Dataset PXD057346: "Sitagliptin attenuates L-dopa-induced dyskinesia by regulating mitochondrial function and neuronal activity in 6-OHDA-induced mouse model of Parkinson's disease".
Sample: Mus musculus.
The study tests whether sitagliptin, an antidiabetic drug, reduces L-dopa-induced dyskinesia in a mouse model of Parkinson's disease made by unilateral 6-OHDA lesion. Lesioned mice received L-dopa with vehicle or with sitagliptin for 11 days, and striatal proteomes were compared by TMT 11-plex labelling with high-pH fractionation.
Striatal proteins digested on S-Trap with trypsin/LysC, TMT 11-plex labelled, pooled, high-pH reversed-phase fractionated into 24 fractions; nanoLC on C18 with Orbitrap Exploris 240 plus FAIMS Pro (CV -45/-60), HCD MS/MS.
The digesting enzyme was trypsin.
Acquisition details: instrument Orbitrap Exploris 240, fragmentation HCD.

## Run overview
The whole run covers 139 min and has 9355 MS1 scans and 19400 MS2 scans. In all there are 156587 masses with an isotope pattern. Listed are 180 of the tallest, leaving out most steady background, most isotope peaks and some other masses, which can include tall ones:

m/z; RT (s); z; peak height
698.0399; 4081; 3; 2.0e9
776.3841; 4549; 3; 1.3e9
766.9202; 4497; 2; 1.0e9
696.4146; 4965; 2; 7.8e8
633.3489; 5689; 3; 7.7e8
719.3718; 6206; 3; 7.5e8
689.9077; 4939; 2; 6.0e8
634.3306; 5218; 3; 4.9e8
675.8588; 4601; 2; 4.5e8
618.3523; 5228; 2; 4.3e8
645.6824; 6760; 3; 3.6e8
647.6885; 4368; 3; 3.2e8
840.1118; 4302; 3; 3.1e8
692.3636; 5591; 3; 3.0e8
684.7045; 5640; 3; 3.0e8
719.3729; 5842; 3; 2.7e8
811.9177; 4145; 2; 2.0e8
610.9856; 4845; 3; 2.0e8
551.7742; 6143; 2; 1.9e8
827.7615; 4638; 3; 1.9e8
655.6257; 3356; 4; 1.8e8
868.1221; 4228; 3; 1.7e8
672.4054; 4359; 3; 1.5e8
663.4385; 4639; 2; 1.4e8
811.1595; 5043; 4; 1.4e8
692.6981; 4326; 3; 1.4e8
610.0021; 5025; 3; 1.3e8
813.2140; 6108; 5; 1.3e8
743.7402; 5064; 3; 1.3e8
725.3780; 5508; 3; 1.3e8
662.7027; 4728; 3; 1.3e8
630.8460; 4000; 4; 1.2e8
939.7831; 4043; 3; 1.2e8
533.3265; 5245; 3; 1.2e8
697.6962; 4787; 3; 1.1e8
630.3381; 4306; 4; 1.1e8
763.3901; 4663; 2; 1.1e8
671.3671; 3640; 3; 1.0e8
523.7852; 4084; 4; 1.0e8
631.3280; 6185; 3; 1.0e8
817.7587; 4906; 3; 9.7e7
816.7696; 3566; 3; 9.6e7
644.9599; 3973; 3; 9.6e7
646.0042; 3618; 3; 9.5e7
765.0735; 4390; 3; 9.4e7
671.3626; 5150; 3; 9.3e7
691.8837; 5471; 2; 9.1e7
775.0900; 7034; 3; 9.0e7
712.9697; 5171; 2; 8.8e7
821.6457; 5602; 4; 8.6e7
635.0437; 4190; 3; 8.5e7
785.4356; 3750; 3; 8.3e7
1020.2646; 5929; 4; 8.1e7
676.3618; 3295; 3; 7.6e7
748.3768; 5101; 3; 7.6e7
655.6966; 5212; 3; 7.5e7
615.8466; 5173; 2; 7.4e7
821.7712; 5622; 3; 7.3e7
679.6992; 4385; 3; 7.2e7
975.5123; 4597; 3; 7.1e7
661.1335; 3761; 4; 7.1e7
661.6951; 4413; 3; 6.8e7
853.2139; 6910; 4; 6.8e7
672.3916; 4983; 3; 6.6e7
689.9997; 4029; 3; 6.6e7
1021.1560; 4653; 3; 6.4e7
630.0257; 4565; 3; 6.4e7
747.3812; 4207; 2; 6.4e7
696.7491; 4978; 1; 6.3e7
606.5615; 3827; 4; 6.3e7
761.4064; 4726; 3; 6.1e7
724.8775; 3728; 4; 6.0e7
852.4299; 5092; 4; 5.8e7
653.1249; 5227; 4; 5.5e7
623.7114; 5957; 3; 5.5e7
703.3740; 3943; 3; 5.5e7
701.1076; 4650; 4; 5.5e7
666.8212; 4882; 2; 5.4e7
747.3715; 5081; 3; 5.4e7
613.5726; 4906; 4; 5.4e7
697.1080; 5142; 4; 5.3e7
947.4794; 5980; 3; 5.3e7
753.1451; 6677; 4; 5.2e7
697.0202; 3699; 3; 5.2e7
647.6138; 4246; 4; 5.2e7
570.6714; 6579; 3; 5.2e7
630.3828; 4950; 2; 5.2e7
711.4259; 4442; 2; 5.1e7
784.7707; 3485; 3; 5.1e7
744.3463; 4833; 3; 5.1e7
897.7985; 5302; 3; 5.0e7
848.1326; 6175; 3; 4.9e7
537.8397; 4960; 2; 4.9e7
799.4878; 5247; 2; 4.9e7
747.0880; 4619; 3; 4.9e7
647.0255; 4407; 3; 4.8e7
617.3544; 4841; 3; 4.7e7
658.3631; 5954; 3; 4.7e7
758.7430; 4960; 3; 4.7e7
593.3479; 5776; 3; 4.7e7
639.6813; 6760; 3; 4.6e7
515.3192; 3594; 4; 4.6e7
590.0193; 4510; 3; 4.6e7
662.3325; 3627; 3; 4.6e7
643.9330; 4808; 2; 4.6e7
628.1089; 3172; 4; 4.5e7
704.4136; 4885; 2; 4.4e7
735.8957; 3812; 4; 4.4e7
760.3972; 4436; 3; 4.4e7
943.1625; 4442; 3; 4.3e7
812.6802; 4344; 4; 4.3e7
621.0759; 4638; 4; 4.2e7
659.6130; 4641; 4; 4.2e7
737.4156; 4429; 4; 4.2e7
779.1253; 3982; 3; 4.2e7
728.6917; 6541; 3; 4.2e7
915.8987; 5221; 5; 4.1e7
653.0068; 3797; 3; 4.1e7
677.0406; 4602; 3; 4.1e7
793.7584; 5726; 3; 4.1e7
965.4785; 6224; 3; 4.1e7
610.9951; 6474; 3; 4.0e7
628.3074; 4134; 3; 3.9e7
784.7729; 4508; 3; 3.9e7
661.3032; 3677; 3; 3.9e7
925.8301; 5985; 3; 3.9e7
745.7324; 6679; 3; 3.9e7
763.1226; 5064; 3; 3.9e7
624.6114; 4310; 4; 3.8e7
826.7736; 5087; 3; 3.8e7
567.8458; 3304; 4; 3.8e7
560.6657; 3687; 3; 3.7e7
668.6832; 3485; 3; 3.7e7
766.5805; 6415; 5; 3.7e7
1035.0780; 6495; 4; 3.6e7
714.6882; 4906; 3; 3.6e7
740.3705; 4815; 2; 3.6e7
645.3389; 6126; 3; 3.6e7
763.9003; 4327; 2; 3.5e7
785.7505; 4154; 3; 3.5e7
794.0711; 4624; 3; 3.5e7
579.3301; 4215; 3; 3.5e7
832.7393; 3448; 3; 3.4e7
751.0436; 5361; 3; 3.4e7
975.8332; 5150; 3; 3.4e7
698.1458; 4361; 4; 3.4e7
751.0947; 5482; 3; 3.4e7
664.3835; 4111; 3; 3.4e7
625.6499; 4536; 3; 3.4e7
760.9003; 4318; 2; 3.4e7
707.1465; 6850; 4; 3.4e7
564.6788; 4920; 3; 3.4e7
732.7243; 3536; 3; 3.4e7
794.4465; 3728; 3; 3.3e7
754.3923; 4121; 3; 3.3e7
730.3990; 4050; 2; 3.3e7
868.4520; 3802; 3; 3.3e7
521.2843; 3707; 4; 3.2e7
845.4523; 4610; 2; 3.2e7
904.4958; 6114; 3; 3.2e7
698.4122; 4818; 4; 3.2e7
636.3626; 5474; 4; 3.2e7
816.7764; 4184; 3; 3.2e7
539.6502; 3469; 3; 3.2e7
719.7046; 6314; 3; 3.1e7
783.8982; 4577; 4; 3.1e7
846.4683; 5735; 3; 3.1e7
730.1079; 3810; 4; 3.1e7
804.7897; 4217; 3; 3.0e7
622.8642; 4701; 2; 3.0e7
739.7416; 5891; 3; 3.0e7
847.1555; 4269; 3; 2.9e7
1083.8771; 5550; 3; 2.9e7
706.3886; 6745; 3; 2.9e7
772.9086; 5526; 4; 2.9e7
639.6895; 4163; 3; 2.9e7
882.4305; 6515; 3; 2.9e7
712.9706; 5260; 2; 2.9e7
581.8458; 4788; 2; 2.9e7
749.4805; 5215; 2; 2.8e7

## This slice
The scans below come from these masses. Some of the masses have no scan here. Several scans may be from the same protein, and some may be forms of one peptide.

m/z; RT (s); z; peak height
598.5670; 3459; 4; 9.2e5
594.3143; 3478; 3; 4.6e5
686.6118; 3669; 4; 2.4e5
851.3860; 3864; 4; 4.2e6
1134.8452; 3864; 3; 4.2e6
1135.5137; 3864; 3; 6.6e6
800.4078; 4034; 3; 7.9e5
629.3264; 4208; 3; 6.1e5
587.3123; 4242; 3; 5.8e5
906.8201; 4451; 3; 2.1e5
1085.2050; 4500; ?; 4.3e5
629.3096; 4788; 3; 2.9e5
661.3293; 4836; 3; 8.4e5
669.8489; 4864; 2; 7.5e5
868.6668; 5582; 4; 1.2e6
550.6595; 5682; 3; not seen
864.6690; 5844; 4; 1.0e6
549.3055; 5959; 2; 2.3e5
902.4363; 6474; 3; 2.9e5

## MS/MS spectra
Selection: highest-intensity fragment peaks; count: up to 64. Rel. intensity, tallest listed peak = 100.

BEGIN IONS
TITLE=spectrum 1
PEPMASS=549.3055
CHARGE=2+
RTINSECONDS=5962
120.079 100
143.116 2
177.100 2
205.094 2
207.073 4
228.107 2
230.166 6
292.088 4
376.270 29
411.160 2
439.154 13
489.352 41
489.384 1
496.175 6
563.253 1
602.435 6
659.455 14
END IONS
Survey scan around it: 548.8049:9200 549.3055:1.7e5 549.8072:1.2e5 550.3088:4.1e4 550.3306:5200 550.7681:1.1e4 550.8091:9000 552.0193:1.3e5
Interpreted peaks: none
Peptide matches: unassigned

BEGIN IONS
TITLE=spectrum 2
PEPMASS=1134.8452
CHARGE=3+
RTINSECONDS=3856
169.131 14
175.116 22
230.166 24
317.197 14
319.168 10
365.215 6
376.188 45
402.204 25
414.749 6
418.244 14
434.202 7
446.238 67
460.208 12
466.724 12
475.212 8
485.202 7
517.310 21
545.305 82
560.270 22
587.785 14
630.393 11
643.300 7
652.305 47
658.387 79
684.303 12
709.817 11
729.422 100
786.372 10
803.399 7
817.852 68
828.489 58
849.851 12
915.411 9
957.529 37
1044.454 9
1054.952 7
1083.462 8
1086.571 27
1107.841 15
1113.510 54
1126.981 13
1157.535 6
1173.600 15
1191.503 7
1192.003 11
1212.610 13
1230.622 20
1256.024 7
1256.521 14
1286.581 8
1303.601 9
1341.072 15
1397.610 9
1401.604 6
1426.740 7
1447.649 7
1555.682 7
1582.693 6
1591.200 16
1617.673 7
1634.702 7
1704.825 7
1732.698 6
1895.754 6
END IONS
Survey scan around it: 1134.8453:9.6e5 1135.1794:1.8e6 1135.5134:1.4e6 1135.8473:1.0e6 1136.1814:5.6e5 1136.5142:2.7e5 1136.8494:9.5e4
Interpreted peaks: 175.12 is y1 | 319.17 is y3 | 434.20 is y8²⁺ | 684.30 is y12²⁺ | 849.85 is y15²⁺ | 317.20 is b1 | 446.24 is b2 | 545.31 is b3 | 658.39 is b4 | 729.42 is b5 | 828.49 is b6 | 957.53 is b7 | 1086.57 is b8 | 1173.60 is b9 | 1230.62 is b10 | 1426.74 is b12 | 1704.83 is b14 | 402.20 is y4-CH4SO | 560.27 is y6-CH4SO | 803.40 is y8-CH4SO | 1303.60 is y12-CH4SO | 652.31 is y12-CH4SO²⁺ | 1634.70 is y15-CH4SO | 817.85 is y15-CH4SO²⁺ | 1212.61 is b10-H2O | 418.24 is a2 | 517.31 is a3 | 630.39 is a4 | 1113.51 is precursor-CH4SO³⁺ | 475.21 is int(PVYD) | 230.17 is tag ion
Peptide matches:
1. [+229.1629]-SEVIAVEESGPVYDSEDELEESRGTM[+15.9949]GSR [99%]

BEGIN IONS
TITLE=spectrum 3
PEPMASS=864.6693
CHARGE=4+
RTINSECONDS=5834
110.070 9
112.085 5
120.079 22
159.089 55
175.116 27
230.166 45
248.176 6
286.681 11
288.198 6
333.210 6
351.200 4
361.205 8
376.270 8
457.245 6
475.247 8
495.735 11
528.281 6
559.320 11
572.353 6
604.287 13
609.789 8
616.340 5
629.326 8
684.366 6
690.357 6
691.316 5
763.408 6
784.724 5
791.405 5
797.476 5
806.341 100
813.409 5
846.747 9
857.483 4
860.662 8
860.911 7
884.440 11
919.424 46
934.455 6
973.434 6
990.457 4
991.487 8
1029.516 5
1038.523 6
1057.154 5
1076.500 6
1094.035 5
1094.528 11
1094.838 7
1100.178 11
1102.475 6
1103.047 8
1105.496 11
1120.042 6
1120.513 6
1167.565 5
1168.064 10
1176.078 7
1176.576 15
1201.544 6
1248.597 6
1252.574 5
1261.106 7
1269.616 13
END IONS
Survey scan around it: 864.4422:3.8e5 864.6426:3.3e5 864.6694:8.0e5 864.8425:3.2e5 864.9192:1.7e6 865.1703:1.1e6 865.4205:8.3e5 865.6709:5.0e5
Interpreted peaks: 175.12 is y1 | 288.20 is y2 | 572.35 is y4 | 286.68 is y4²⁺ | 351.20 is y5²⁺ | 990.46 is y7 | 495.74 is y7²⁺ | 609.79 is y9²⁺ | 1176.08 is y16²⁺ | 361.21 is b1 | 475.25 is b2 | 604.29 is b3 | 691.32 is b4 | 806.34 is b5 | 919.42 is b6 | 1105.50 is b7 | 1252.57 is b8 | 934.46 is b11²⁺ | 684.37 is y5-NH3 | 813.41 is y6-NH3 | 973.43 is y7-NH3 | 1102.48 is y8-NH3 | 1201.54 is y9-NH3 | 1029.52 is y14-NH3²⁺ | 1094.04 is y15-NH3²⁺ | 1167.57 is y16-NH3²⁺ | 333.21 is a1 | 616.34 is int(EEK[+229.1629]) | 763.41 is int(FEEK[+229.1629]) | 112.09 is R-NH3 immonium | 120.08 is F immonium | 159.09 is W immonium | 230.17 is tag ion | 1094.53 is y15-NH3²⁺+i | 1168.06 is y16-NH3²⁺+i | 1176.58 is y16²⁺+i
Peptide matches:
1. [+229.1629]-MNESDIWFEEK[+229.1629]LQEVEC[+57.0215]EEQRLR [99%]

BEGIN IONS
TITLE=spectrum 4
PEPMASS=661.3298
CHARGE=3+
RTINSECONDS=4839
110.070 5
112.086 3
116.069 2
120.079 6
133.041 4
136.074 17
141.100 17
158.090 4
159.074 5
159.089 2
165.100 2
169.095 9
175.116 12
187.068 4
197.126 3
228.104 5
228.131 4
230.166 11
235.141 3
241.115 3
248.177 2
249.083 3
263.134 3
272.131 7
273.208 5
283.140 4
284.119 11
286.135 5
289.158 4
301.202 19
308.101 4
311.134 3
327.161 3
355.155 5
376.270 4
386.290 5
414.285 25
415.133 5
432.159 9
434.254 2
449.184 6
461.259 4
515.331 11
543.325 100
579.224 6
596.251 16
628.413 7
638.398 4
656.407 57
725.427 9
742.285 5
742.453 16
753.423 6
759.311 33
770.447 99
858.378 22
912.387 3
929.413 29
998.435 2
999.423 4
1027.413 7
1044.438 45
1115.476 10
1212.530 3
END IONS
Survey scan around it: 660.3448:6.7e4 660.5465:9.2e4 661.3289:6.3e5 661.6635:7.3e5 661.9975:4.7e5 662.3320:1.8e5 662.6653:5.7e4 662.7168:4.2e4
Interpreted peaks: 175.12 is y1 | 289.16 is y2 | 449.18 is y3 | 596.25 is y4 | 759.31 is y5 | 858.38 is y6 | 929.41 is y7 | 1044.44 is y8 | 1115.48 is y9 | 1212.53 is y10 | 301.20 is b1 | 414.29 is b2 | 543.33 is b3 | 656.41 is b4 | 770.45 is b5 | 158.09 is y1-NH3 | 272.13 is y2-NH3 | 432.16 is y3-NH3 | 579.22 is y4-NH3 | 742.29 is y5-NH3 | 912.39 is y7-NH3 | 1027.41 is y8-NH3 | 638.40 is b4-H2O | 753.42 is b5-NH3 | 273.21 is a1 | 386.29 is a2 | 515.33 is a3 | 628.41 is a4 | 742.45 is a5 | 141.10 is int(PA-CO) | 159.07 is int(AN[+0.9840]-CO) | 169.10 is int(PA) | 187.07 is int(AN[+0.9840]) | 228.13 is int(LN) | 235.14 is int(VY-CO) | 263.13 is int(VY) | 283.14 is int(YF-CO) | 284.12 is int(PAN[+0.9840]) | 286.14 is int(N[+0.9840]AV) | 308.10 is int(FC[+57.0215]) | 311.13 is int(YF) | 355.16 is int(PAN[+0.9840]A) | 112.09 is R-NH3 immonium | 120.08 is F immonium | 133.04 is C(cam) immonium | 136.07 is Y immonium | 230.17 is tag ion
Peptide matches:
1. [+229.1629]-AIELNPAN[+0.9840]AVYFC[+57.0215]NR [99%]

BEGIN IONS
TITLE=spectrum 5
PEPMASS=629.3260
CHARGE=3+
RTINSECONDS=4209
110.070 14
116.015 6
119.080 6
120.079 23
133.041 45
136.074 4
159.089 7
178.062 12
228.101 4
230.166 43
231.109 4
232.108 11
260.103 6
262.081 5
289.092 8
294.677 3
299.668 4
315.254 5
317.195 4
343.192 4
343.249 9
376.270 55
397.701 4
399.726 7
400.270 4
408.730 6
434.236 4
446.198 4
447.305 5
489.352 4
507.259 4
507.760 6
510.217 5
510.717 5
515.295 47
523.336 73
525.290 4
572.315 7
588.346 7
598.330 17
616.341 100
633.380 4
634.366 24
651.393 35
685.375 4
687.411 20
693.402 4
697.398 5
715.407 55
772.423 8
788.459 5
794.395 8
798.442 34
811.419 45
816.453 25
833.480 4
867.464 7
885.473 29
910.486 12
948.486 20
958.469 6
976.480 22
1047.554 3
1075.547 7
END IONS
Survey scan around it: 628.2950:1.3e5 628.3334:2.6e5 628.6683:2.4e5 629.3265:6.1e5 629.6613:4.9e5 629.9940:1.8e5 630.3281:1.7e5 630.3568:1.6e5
Interpreted peaks: 376.27 is y1 | 523.34 is y2 | 651.39 is y3 | 811.42 is y4 | 910.49 is y5 | 343.25 is b1 | 400.27 is b2 | 515.30 is b3 | 616.34 is b4 | 715.41 is b5 | 816.45 is b6 | 976.48 is b7 | 1075.55 is b8 | 633.38 is y3-H2O | 634.37 is y3-NH3 | 794.40 is y4-NH3 | 397.70 is y4-NH3²⁺ | 598.33 is b4-H2O | 697.40 is b5-H2O | 798.44 is b6-H2O | 958.47 is b7-H2O | 315.25 is a1 | 588.35 is a4 | 687.41 is a5 | 788.46 is a6 | 948.49 is a7 | 1047.55 is a8 | 232.11 is int(C[+57.0215]V-CO) | 260.10 is int(C[+57.0215]V) | 262.08 is int(TC[+57.0215]) | 289.09 is int(C[+57.0215]Q) | 120.08 is F immonium | 133.04 is C(cam) immonium | 230.17 is tag ion
Peptide matches:
1. [+229.1629]-IGDTVTC[+57.0215]VC[+57.0215]QFK[+229.1629] [99%]

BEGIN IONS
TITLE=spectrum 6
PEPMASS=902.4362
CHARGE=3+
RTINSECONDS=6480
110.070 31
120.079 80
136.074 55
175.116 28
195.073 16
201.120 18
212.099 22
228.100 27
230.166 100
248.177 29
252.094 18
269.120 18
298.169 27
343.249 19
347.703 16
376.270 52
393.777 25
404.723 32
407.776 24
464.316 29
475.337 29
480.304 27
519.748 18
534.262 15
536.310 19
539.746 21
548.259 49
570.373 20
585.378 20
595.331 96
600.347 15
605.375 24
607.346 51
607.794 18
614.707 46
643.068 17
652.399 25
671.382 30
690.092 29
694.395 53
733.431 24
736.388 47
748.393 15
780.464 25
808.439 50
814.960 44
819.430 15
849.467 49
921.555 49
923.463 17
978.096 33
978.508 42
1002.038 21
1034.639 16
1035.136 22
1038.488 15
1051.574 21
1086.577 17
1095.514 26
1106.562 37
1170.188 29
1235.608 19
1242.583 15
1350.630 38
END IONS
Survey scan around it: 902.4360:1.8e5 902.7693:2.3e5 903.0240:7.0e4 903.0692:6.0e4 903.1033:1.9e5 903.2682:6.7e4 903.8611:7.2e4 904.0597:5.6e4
Interpreted peaks: 175.12 is y1 | 536.31 is y4 | 607.35 is y5 | 736.39 is y6 | 849.47 is y7 | 978.51 is y8 | 1106.56 is y9 | 1235.61 is y10 | 1350.63 is y11 | 343.25 is b1 | 480.30 is b2 | 595.33 is b3 | 298.17 is b3²⁺ | 694.40 is b4 | 347.70 is b4²⁺ | 808.44 is b5 | 404.72 is b5²⁺ | 923.46 is b6 | 1038.49 is b7 | 519.75 is b7²⁺ | 1095.51 is b8 | 548.26 is b8²⁺ | 1242.58 is b9 | 539.75 is b8-NH3²⁺ | 110.07 is H immonium | 120.08 is F immonium | 230.17 is tag ion
Peptide matches:
1. [+229.1629]-LHDVNN[+0.9840]DGFLDEQELEALFTR [98%]

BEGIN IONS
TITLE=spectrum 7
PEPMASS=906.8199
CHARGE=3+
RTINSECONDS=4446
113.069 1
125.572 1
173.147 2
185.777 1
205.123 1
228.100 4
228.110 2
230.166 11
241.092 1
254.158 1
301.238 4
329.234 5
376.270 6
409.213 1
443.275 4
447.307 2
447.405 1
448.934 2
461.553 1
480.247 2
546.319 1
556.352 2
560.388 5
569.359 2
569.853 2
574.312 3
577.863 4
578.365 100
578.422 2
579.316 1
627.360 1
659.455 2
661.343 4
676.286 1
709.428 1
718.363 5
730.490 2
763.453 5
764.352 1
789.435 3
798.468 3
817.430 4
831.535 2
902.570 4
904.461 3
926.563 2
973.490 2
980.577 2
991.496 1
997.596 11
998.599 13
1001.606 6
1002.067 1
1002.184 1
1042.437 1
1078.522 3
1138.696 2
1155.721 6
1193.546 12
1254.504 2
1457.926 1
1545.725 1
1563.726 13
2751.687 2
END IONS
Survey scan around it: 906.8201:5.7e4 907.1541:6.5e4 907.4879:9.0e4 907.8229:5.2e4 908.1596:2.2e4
Interpreted peaks: 376.27 is y1 | 447.31 is y2 | 560.39 is y3 | 659.46 is y4 | 730.49 is y5 | 831.54 is y6 | 902.57 is y7 | 1155.72 is y9 | 578.37 is y9²⁺ | 763.45 is y13²⁺ | 329.23 is b1 | 443.28 is b2 | 574.31 is b3 | 661.34 is b4 | 718.36 is b5 | 817.43 is b6 | 904.46 is b7 | 991.50 is b8 | 1078.52 is b9 | 1193.55 is b10 | 1563.73 is b14 | 1138.70 is y9-NH3 | 569.36 is y9-H2O²⁺ | 569.85 is y9-NH3²⁺ | 627.36 is y10-NH3²⁺ | 973.49 is b8-H2O | 1545.73 is b14-H2O | 301.24 is a1 | 546.32 is a3 | 789.44 is a6 | 254.16 is int(PR) | 230.17 is tag ion
Peptide matches:
1. [+229.1629]-VNMSGVSSSN[+0.9840]GVVDPRATAVLAK[+229.1629] [90%]

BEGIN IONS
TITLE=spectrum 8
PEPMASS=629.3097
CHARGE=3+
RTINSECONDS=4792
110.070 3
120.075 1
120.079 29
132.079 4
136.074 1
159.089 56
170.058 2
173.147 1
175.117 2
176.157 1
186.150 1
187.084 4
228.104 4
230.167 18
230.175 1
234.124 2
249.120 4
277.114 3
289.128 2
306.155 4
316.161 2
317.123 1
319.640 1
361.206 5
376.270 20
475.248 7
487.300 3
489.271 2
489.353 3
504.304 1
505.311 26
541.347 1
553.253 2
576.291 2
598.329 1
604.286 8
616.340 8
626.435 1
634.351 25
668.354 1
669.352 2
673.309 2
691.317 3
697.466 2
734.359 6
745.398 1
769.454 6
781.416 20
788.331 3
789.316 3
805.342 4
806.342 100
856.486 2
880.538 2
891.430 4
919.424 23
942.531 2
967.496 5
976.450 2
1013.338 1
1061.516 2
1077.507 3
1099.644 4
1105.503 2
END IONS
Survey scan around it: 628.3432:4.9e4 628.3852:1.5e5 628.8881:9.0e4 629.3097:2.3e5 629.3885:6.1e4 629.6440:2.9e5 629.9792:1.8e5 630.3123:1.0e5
Against scan 3, the neutral mass is about 1569.74 Da lighter. Shared peaks include that scan's b1, b2, b3, b4, b5, b6 and b7.
Interpreted peaks: 376.27 is y1 | 505.31 is y2 | 634.35 is y3 | 781.42 is y4 | 967.50 is y5 | 361.21 is b1 | 475.25 is b2 | 604.29 is b3 | 691.32 is b4 | 806.34 is b5 | 919.42 is b6 | 1105.50 is b7 | 487.30 is y2-H2O | 616.34 is y3-H2O | 673.31 is b4-H2O | 788.33 is b5-H2O | 789.32 is b5-NH3 | 576.29 is a3 | 891.43 is a6 | 1077.51 is a7 | 249.12 is int(FE-CO) | 277.11 is int(FE) | 120.08 is F immonium | 159.09 is W immonium | 230.17 is tag ion
Peptide matches:
1. [+229.1629]-MNESDIWFEEK[+229.1629] [99%]

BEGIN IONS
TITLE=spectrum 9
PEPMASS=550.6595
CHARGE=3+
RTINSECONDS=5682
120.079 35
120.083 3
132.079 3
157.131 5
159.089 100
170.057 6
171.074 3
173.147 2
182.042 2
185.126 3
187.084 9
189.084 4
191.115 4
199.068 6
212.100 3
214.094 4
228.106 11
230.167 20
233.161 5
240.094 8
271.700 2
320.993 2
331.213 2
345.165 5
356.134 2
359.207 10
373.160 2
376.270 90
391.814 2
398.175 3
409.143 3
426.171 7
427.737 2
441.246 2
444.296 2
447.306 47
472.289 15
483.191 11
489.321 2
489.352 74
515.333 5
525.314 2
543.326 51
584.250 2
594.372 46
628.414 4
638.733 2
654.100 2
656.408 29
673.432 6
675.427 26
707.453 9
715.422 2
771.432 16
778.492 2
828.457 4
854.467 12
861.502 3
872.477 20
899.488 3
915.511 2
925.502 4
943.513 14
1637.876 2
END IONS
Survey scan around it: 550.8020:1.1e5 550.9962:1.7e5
Interpreted peaks: 376.27 is y1 | 447.31 is y2 | 594.37 is y3 | 707.45 is y4 | 778.49 is y5 | 359.21 is b1 | 472.29 is b2 | 543.33 is b3 | 656.41 is b4 | 771.43 is b5 | 872.48 is b6 | 943.51 is b7 | 525.31 is b3-H2O | 854.47 is b6-H2O | 925.50 is b7-H2O | 331.21 is a1 | 444.30 is a2 | 515.33 is a3 | 628.41 is a4 | 157.13 is int(LA-CO) | 185.13 is int(LA) | 120.08 is F immonium | 230.17 is tag ion
Peptide matches:
1. [+229.1629]-ELALN[+0.9840]TALFAK[+229.1629] [99%]

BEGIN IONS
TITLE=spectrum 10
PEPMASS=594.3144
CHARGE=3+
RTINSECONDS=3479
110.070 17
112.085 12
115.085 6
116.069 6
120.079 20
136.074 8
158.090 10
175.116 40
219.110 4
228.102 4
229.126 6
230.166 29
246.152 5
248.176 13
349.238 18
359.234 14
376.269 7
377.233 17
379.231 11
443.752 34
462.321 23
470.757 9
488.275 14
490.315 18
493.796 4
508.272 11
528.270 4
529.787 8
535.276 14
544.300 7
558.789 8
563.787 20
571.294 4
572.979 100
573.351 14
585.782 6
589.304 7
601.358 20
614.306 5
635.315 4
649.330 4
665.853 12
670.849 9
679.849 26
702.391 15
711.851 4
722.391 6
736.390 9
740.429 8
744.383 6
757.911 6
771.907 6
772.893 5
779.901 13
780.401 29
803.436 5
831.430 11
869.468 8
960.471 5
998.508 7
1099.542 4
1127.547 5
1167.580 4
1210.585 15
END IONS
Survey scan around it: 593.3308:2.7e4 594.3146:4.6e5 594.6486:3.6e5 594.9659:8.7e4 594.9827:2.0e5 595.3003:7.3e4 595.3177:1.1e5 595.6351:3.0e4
Interpreted peaks: 175.12 is y1 | 246.15 is y2 | 359.23 is y3 | 488.28 is y4 | 601.36 is y5 | 379.23 is y6²⁺ | 443.75 is y7²⁺ | 508.27 is y8²⁺ | 377.23 is b1 | 490.32 is b2 | 711.85 is b9²⁺ | 158.09 is y1-NH3 | 229.13 is y2-NH3 | 740.43 is y6-NH3 | 869.47 is y7-NH3 | 998.51 is y8-NH3 | 1127.55 is y9-NH3 | 563.79 is y9-H2O²⁺ | 573.35 is b3-CH4SO | 702.39 is b4-CH4SO | 831.43 is b5-CH4SO | 960.47 is b6-CH4SO | 349.24 is a1 | 462.32 is a2 | 572.98 is precursor-CH4SO³⁺ | 528.27 is int(EERL) | 112.09 is R-NH3 immonium | 120.08 is F immonium | 230.17 is tag ion
Peptide matches:
1. [+229.1629]-FIM[+15.9949]EEERLELAR [99%]

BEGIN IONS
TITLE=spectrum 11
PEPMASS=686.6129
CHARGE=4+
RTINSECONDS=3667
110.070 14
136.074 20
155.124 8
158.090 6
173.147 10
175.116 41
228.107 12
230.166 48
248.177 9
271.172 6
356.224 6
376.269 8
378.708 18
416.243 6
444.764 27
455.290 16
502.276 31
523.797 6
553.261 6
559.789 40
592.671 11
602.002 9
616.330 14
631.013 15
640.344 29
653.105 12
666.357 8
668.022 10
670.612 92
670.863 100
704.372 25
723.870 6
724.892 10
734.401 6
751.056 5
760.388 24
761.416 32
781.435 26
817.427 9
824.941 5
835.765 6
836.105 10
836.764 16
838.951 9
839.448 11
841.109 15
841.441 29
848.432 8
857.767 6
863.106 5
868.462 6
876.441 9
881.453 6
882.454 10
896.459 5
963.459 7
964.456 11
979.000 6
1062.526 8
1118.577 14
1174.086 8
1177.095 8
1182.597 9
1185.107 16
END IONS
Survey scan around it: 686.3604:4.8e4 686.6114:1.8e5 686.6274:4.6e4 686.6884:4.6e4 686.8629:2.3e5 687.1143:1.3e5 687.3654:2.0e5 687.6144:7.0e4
Interpreted peaks: 175.12 is y1 | 416.24 is b1 | 444.76 is b3²⁺ | 502.28 is b4²⁺ | 1118.58 is b5 | 559.79 is b5²⁺ | 616.33 is b6²⁺ | 723.87 is b8²⁺ | 602.00 is b9³⁺ | 640.34 is b10³⁺ | 158.09 is y1-NH3 | 271.17 is y2-NH3 | 761.42 is y6-CH4SO | 876.44 is y7-CH4SO | 704.37 is y9-H2O²⁺ | 670.61 is precursor-CH4SO⁴⁺ | 136.07 is Y immonium | 230.17 is tag ion | 670.86 is precursor-CH4SO⁴⁺+i
Peptide matches:
1. [+229.1629]-WK[+229.1629]DDDISQK[+229.1629]DM[+15.9949]YNIIR [99%]

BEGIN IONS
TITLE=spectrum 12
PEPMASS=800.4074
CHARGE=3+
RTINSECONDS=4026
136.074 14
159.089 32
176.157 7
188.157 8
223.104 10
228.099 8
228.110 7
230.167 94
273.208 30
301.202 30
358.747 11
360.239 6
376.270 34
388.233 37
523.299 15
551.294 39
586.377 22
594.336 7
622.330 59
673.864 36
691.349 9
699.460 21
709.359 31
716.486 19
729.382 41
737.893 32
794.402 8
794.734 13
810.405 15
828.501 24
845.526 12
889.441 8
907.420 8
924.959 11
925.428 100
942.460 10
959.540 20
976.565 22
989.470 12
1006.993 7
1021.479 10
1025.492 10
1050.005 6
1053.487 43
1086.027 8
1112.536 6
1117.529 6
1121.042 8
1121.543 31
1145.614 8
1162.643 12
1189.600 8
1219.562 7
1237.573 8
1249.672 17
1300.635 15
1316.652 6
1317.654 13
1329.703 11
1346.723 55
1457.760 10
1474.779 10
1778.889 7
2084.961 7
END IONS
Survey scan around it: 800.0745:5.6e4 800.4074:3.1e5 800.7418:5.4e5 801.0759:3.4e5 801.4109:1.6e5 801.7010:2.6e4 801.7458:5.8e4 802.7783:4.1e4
Interpreted peaks: 376.27 is y1 | 716.49 is y4 | 358.75 is y4²⁺ | 845.53 is y5 | 976.57 is y6 | 1162.64 is y7 | 1249.67 is y8 | 1346.72 is y9 | 673.86 is y9²⁺ | 1474.78 is y10 | 737.89 is y10²⁺ | 889.44 is y13²⁺ | 924.96 is y14²⁺ | 1050.01 is y16²⁺ | 301.20 is b1 | 388.23 is b2 | 551.29 is b3 | 622.33 is b4 | 709.36 is b5 | 810.41 is b6 | 925.43 is b7 | 1053.49 is b8 | 1237.57 is b10 | 586.38 is y3-NH3 | 699.46 is y4-NH3 | 828.50 is y5-NH3 | 959.54 is y6-NH3 | 1145.61 is y7-NH3 | 1329.70 is y9-NH3 | 1457.76 is y10-NH3 | 729.38 is y10-NH3²⁺ | 691.35 is b5-H2O | 907.42 is b7-H2O | 1219.56 is b10-H2O | 273.21 is a1 | 360.24 is a2 | 523.30 is a3 | 594.34 is a4 | 1025.49 is a8 | 794.40 is precursor-H2O³⁺ | 794.73 is precursor-NH3³⁺ | 136.07 is Y immonium | 159.09 is W immonium | 230.17 is tag ion
Peptide matches:
1. [+229.1629]-ASYASTDQPSWMELARK[+229.1629] [99%]

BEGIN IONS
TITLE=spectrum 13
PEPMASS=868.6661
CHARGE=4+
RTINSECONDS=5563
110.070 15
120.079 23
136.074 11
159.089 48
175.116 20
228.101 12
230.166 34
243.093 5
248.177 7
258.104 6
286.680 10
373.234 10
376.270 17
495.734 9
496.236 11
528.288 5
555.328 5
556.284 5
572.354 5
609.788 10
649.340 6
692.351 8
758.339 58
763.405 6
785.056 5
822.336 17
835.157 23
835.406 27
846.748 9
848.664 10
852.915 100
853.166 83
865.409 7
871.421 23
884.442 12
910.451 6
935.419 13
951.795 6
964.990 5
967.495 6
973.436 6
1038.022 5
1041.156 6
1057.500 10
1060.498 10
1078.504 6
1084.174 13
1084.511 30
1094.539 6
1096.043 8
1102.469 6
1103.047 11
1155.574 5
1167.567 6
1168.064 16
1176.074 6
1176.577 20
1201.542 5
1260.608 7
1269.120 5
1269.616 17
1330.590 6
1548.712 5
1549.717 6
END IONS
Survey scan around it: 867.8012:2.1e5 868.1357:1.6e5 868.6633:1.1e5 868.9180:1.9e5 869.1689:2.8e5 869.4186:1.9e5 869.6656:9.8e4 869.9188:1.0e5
Against scan 3, the neutral mass is about 15.99 Da heavier. The peaks in common include that scan's y1, y4, y4²⁺, y7²⁺, y9²⁺ and y16²⁺. Moved by the same mass: that scan's b5 to 822.34, b6 to 935.42.
Interpreted peaks: 175.12 is y1 | 572.35 is y4 | 286.68 is y4²⁺ | 495.73 is y7²⁺ | 609.79 is y9²⁺ | 649.34 is y13³⁺ | 1038.02 is y14²⁺ | 692.35 is y14³⁺ | 1176.07 is y16²⁺ | 1269.12 is y17²⁺ | 822.34 is b5 | 935.42 is b6 | 555.33 is y4-NH3 | 973.44 is y7-NH3 | 1102.47 is y8-NH3 | 1201.54 is y9-NH3 | 1330.59 is y10-NH3 | 964.99 is y13-NH3²⁺ | 1167.57 is y16-NH3²⁺ | 1260.61 is y17-NH3²⁺ | 556.28 is b3-CH4SO | 758.34 is b5-CH4SO | 871.42 is b6-CH4SO | 1057.50 is b7-CH4SO | 1168.06 is b15-H2O²⁺ | 763.41 is int(FEEK[+229.1629]) | 120.08 is F immonium | 159.09 is W immonium | 230.17 is tag ion | 496.24 is y7²⁺+i
Peptide matches:
1. [+229.1629]-M[+15.9949]NESDIWFEEK[+229.1629]LQEVEC[+57.0215]EEQRLR [90%]

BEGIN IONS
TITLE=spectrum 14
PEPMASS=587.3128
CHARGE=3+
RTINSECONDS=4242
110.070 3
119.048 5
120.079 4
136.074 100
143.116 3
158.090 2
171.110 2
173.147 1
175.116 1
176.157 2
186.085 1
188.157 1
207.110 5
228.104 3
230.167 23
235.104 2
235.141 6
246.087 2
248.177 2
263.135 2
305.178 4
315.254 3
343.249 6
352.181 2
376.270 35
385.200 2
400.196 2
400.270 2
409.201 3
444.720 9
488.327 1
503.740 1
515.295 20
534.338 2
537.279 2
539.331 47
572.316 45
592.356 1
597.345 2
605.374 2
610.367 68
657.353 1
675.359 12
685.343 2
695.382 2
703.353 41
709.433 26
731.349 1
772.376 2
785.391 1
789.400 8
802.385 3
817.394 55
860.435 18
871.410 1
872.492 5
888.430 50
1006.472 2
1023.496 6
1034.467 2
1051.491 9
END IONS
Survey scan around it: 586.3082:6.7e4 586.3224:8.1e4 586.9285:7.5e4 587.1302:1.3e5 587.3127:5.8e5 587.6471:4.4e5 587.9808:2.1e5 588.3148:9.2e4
Interpreted peaks: 376.27 is y1 | 539.33 is y2 | 610.37 is y3 | 709.43 is y4 | 872.49 is y5 | 343.25 is b1 | 400.27 is b2 | 515.30 is b3 | 572.32 is b4 | 703.35 is b5 | 817.39 is b6 | 888.43 is b7 | 1051.49 is b8 | 592.36 is y3-H2O | 685.34 is b5-H2O | 871.41 is b7-NH3 | 1034.47 is b8-NH3 | 315.25 is a1 | 675.36 is a5 | 789.40 is a6 | 860.44 is a7 | 1023.50 is a8 | 143.12 is int(VA-CO) | 158.09 is int(NA-CO) | 171.11 is int(VA) | 186.09 is int(NA) | 207.11 is int(AY-CO) | 235.10 is int(AY) | 235.14 is int(YV-CO) | 246.09 is int(MN) | 263.14 is int(YV) | 136.07 is Y immonium | 230.17 is tag ion
Peptide matches:
1. [+229.1629]-IGDGMNAYVAYK[+229.1629] [99%]

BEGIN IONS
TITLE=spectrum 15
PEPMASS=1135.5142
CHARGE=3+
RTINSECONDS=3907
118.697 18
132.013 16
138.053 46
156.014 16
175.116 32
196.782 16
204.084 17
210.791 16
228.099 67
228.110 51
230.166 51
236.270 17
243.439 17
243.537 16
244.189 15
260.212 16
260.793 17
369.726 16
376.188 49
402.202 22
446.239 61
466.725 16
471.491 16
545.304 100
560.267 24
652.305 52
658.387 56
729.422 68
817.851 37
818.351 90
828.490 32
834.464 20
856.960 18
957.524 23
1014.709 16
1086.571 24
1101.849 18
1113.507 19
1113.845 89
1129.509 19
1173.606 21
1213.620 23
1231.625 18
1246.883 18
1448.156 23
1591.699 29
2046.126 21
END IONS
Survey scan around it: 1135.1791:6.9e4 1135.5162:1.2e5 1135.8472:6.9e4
Interpreted peaks: 175.12 is y1 | 446.24 is b2 | 545.30 is b3 | 658.39 is b4 | 729.42 is b5 | 828.49 is b6 | 957.52 is b7 | 1086.57 is b8 | 1173.61 is b9 | 402.20 is y4-CH4SO | 560.27 is y6-CH4SO | 1113.51 is precursor-CH4SO³⁺ | 230.17 is tag ion | 1113.85 is precursor-CH4SO³⁺+i
Peptide matches:
1. [+229.1629]-SEVIAVEESGPVYDSEDELEESRGTM[+15.9949]GSR at M+2 [85%]
2. something else [15%]

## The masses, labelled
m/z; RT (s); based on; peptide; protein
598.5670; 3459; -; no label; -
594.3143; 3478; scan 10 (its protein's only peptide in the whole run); [+229.1629]-FIM[+15.9949]EEERLELAR; Dars2 (rests on one peptide)
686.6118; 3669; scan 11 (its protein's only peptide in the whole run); [+229.1629]-WK[+229.1629]DDDISQK[+229.1629]DM[+15.9949]YNIIR; Hccs (rests on one peptide)
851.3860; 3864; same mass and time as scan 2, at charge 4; [+229.1629]-SEVIAVEESGPVYDSEDELEESRGTM[+15.9949]GSR; Cracdl
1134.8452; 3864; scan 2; [+229.1629]-SEVIAVEESGPVYDSEDELEESRGTM[+15.9949]GSR; Cracdl
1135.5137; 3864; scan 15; [+229.1629]-SEVIAVEESGPVYDSEDELEESRGTM[+15.9949]GSR at M+2; Cracdl
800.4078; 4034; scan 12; [+229.1629]-ASYASTDQPSWMELARK[+229.1629]; Cracdl
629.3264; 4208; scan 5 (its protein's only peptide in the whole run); [+229.1629]-IGDTVTC[+57.0215]VC[+57.0215]QFK[+229.1629]; Tmeff2 (rests on one peptide)
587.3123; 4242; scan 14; [+229.1629]-IGDGMNAYVAYK[+229.1629]; Snx1
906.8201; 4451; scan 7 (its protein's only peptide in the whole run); [+229.1629]-VNMSGVSSSN[+0.9840]GVVDPRATAVLAK[+229.1629]; Ube2v1 (rests on one peptide)
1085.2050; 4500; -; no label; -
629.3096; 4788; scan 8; [+229.1629]-MNESDIWFEEK[+229.1629]; Snx1
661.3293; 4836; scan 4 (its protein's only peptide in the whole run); [+229.1629]-AIELNPAN[+0.9840]AVYFC[+57.0215]NR; Sgta (rests on one peptide)
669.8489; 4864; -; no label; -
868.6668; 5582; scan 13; [+229.1629]-M[+15.9949]NESDIWFEEK[+229.1629]LQEVEC[+57.0215]EEQRLR; Snx1
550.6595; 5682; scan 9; [+229.1629]-ELALN[+0.9840]TALFAK[+229.1629]; Snx1
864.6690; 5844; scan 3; [+229.1629]-MNESDIWFEEK[+229.1629]LQEVEC[+57.0215]EEQRLR; Snx1
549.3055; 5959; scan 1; no label; -
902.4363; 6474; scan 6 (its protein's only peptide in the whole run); [+229.1629]-LHDVNN[+0.9840]DGFLDEQELEALFTR; Nucb2 (rests on one peptide)

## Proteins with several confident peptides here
- Scans 2, 12 and 15: 2 peptides of Capping protein inhibiting regulator of actin like (Cracdl, E9Q3M9). These scans cover residues 61-89 and 1146-1162 of its 1175 residues.
- Scans 3, 8, 9, 13 and 14: 4 peptides of Sorting nexin-1 (Snx1, Q9WV80). These scans cover residues 155-166, 302-324 and 339-349 of its 522 residues.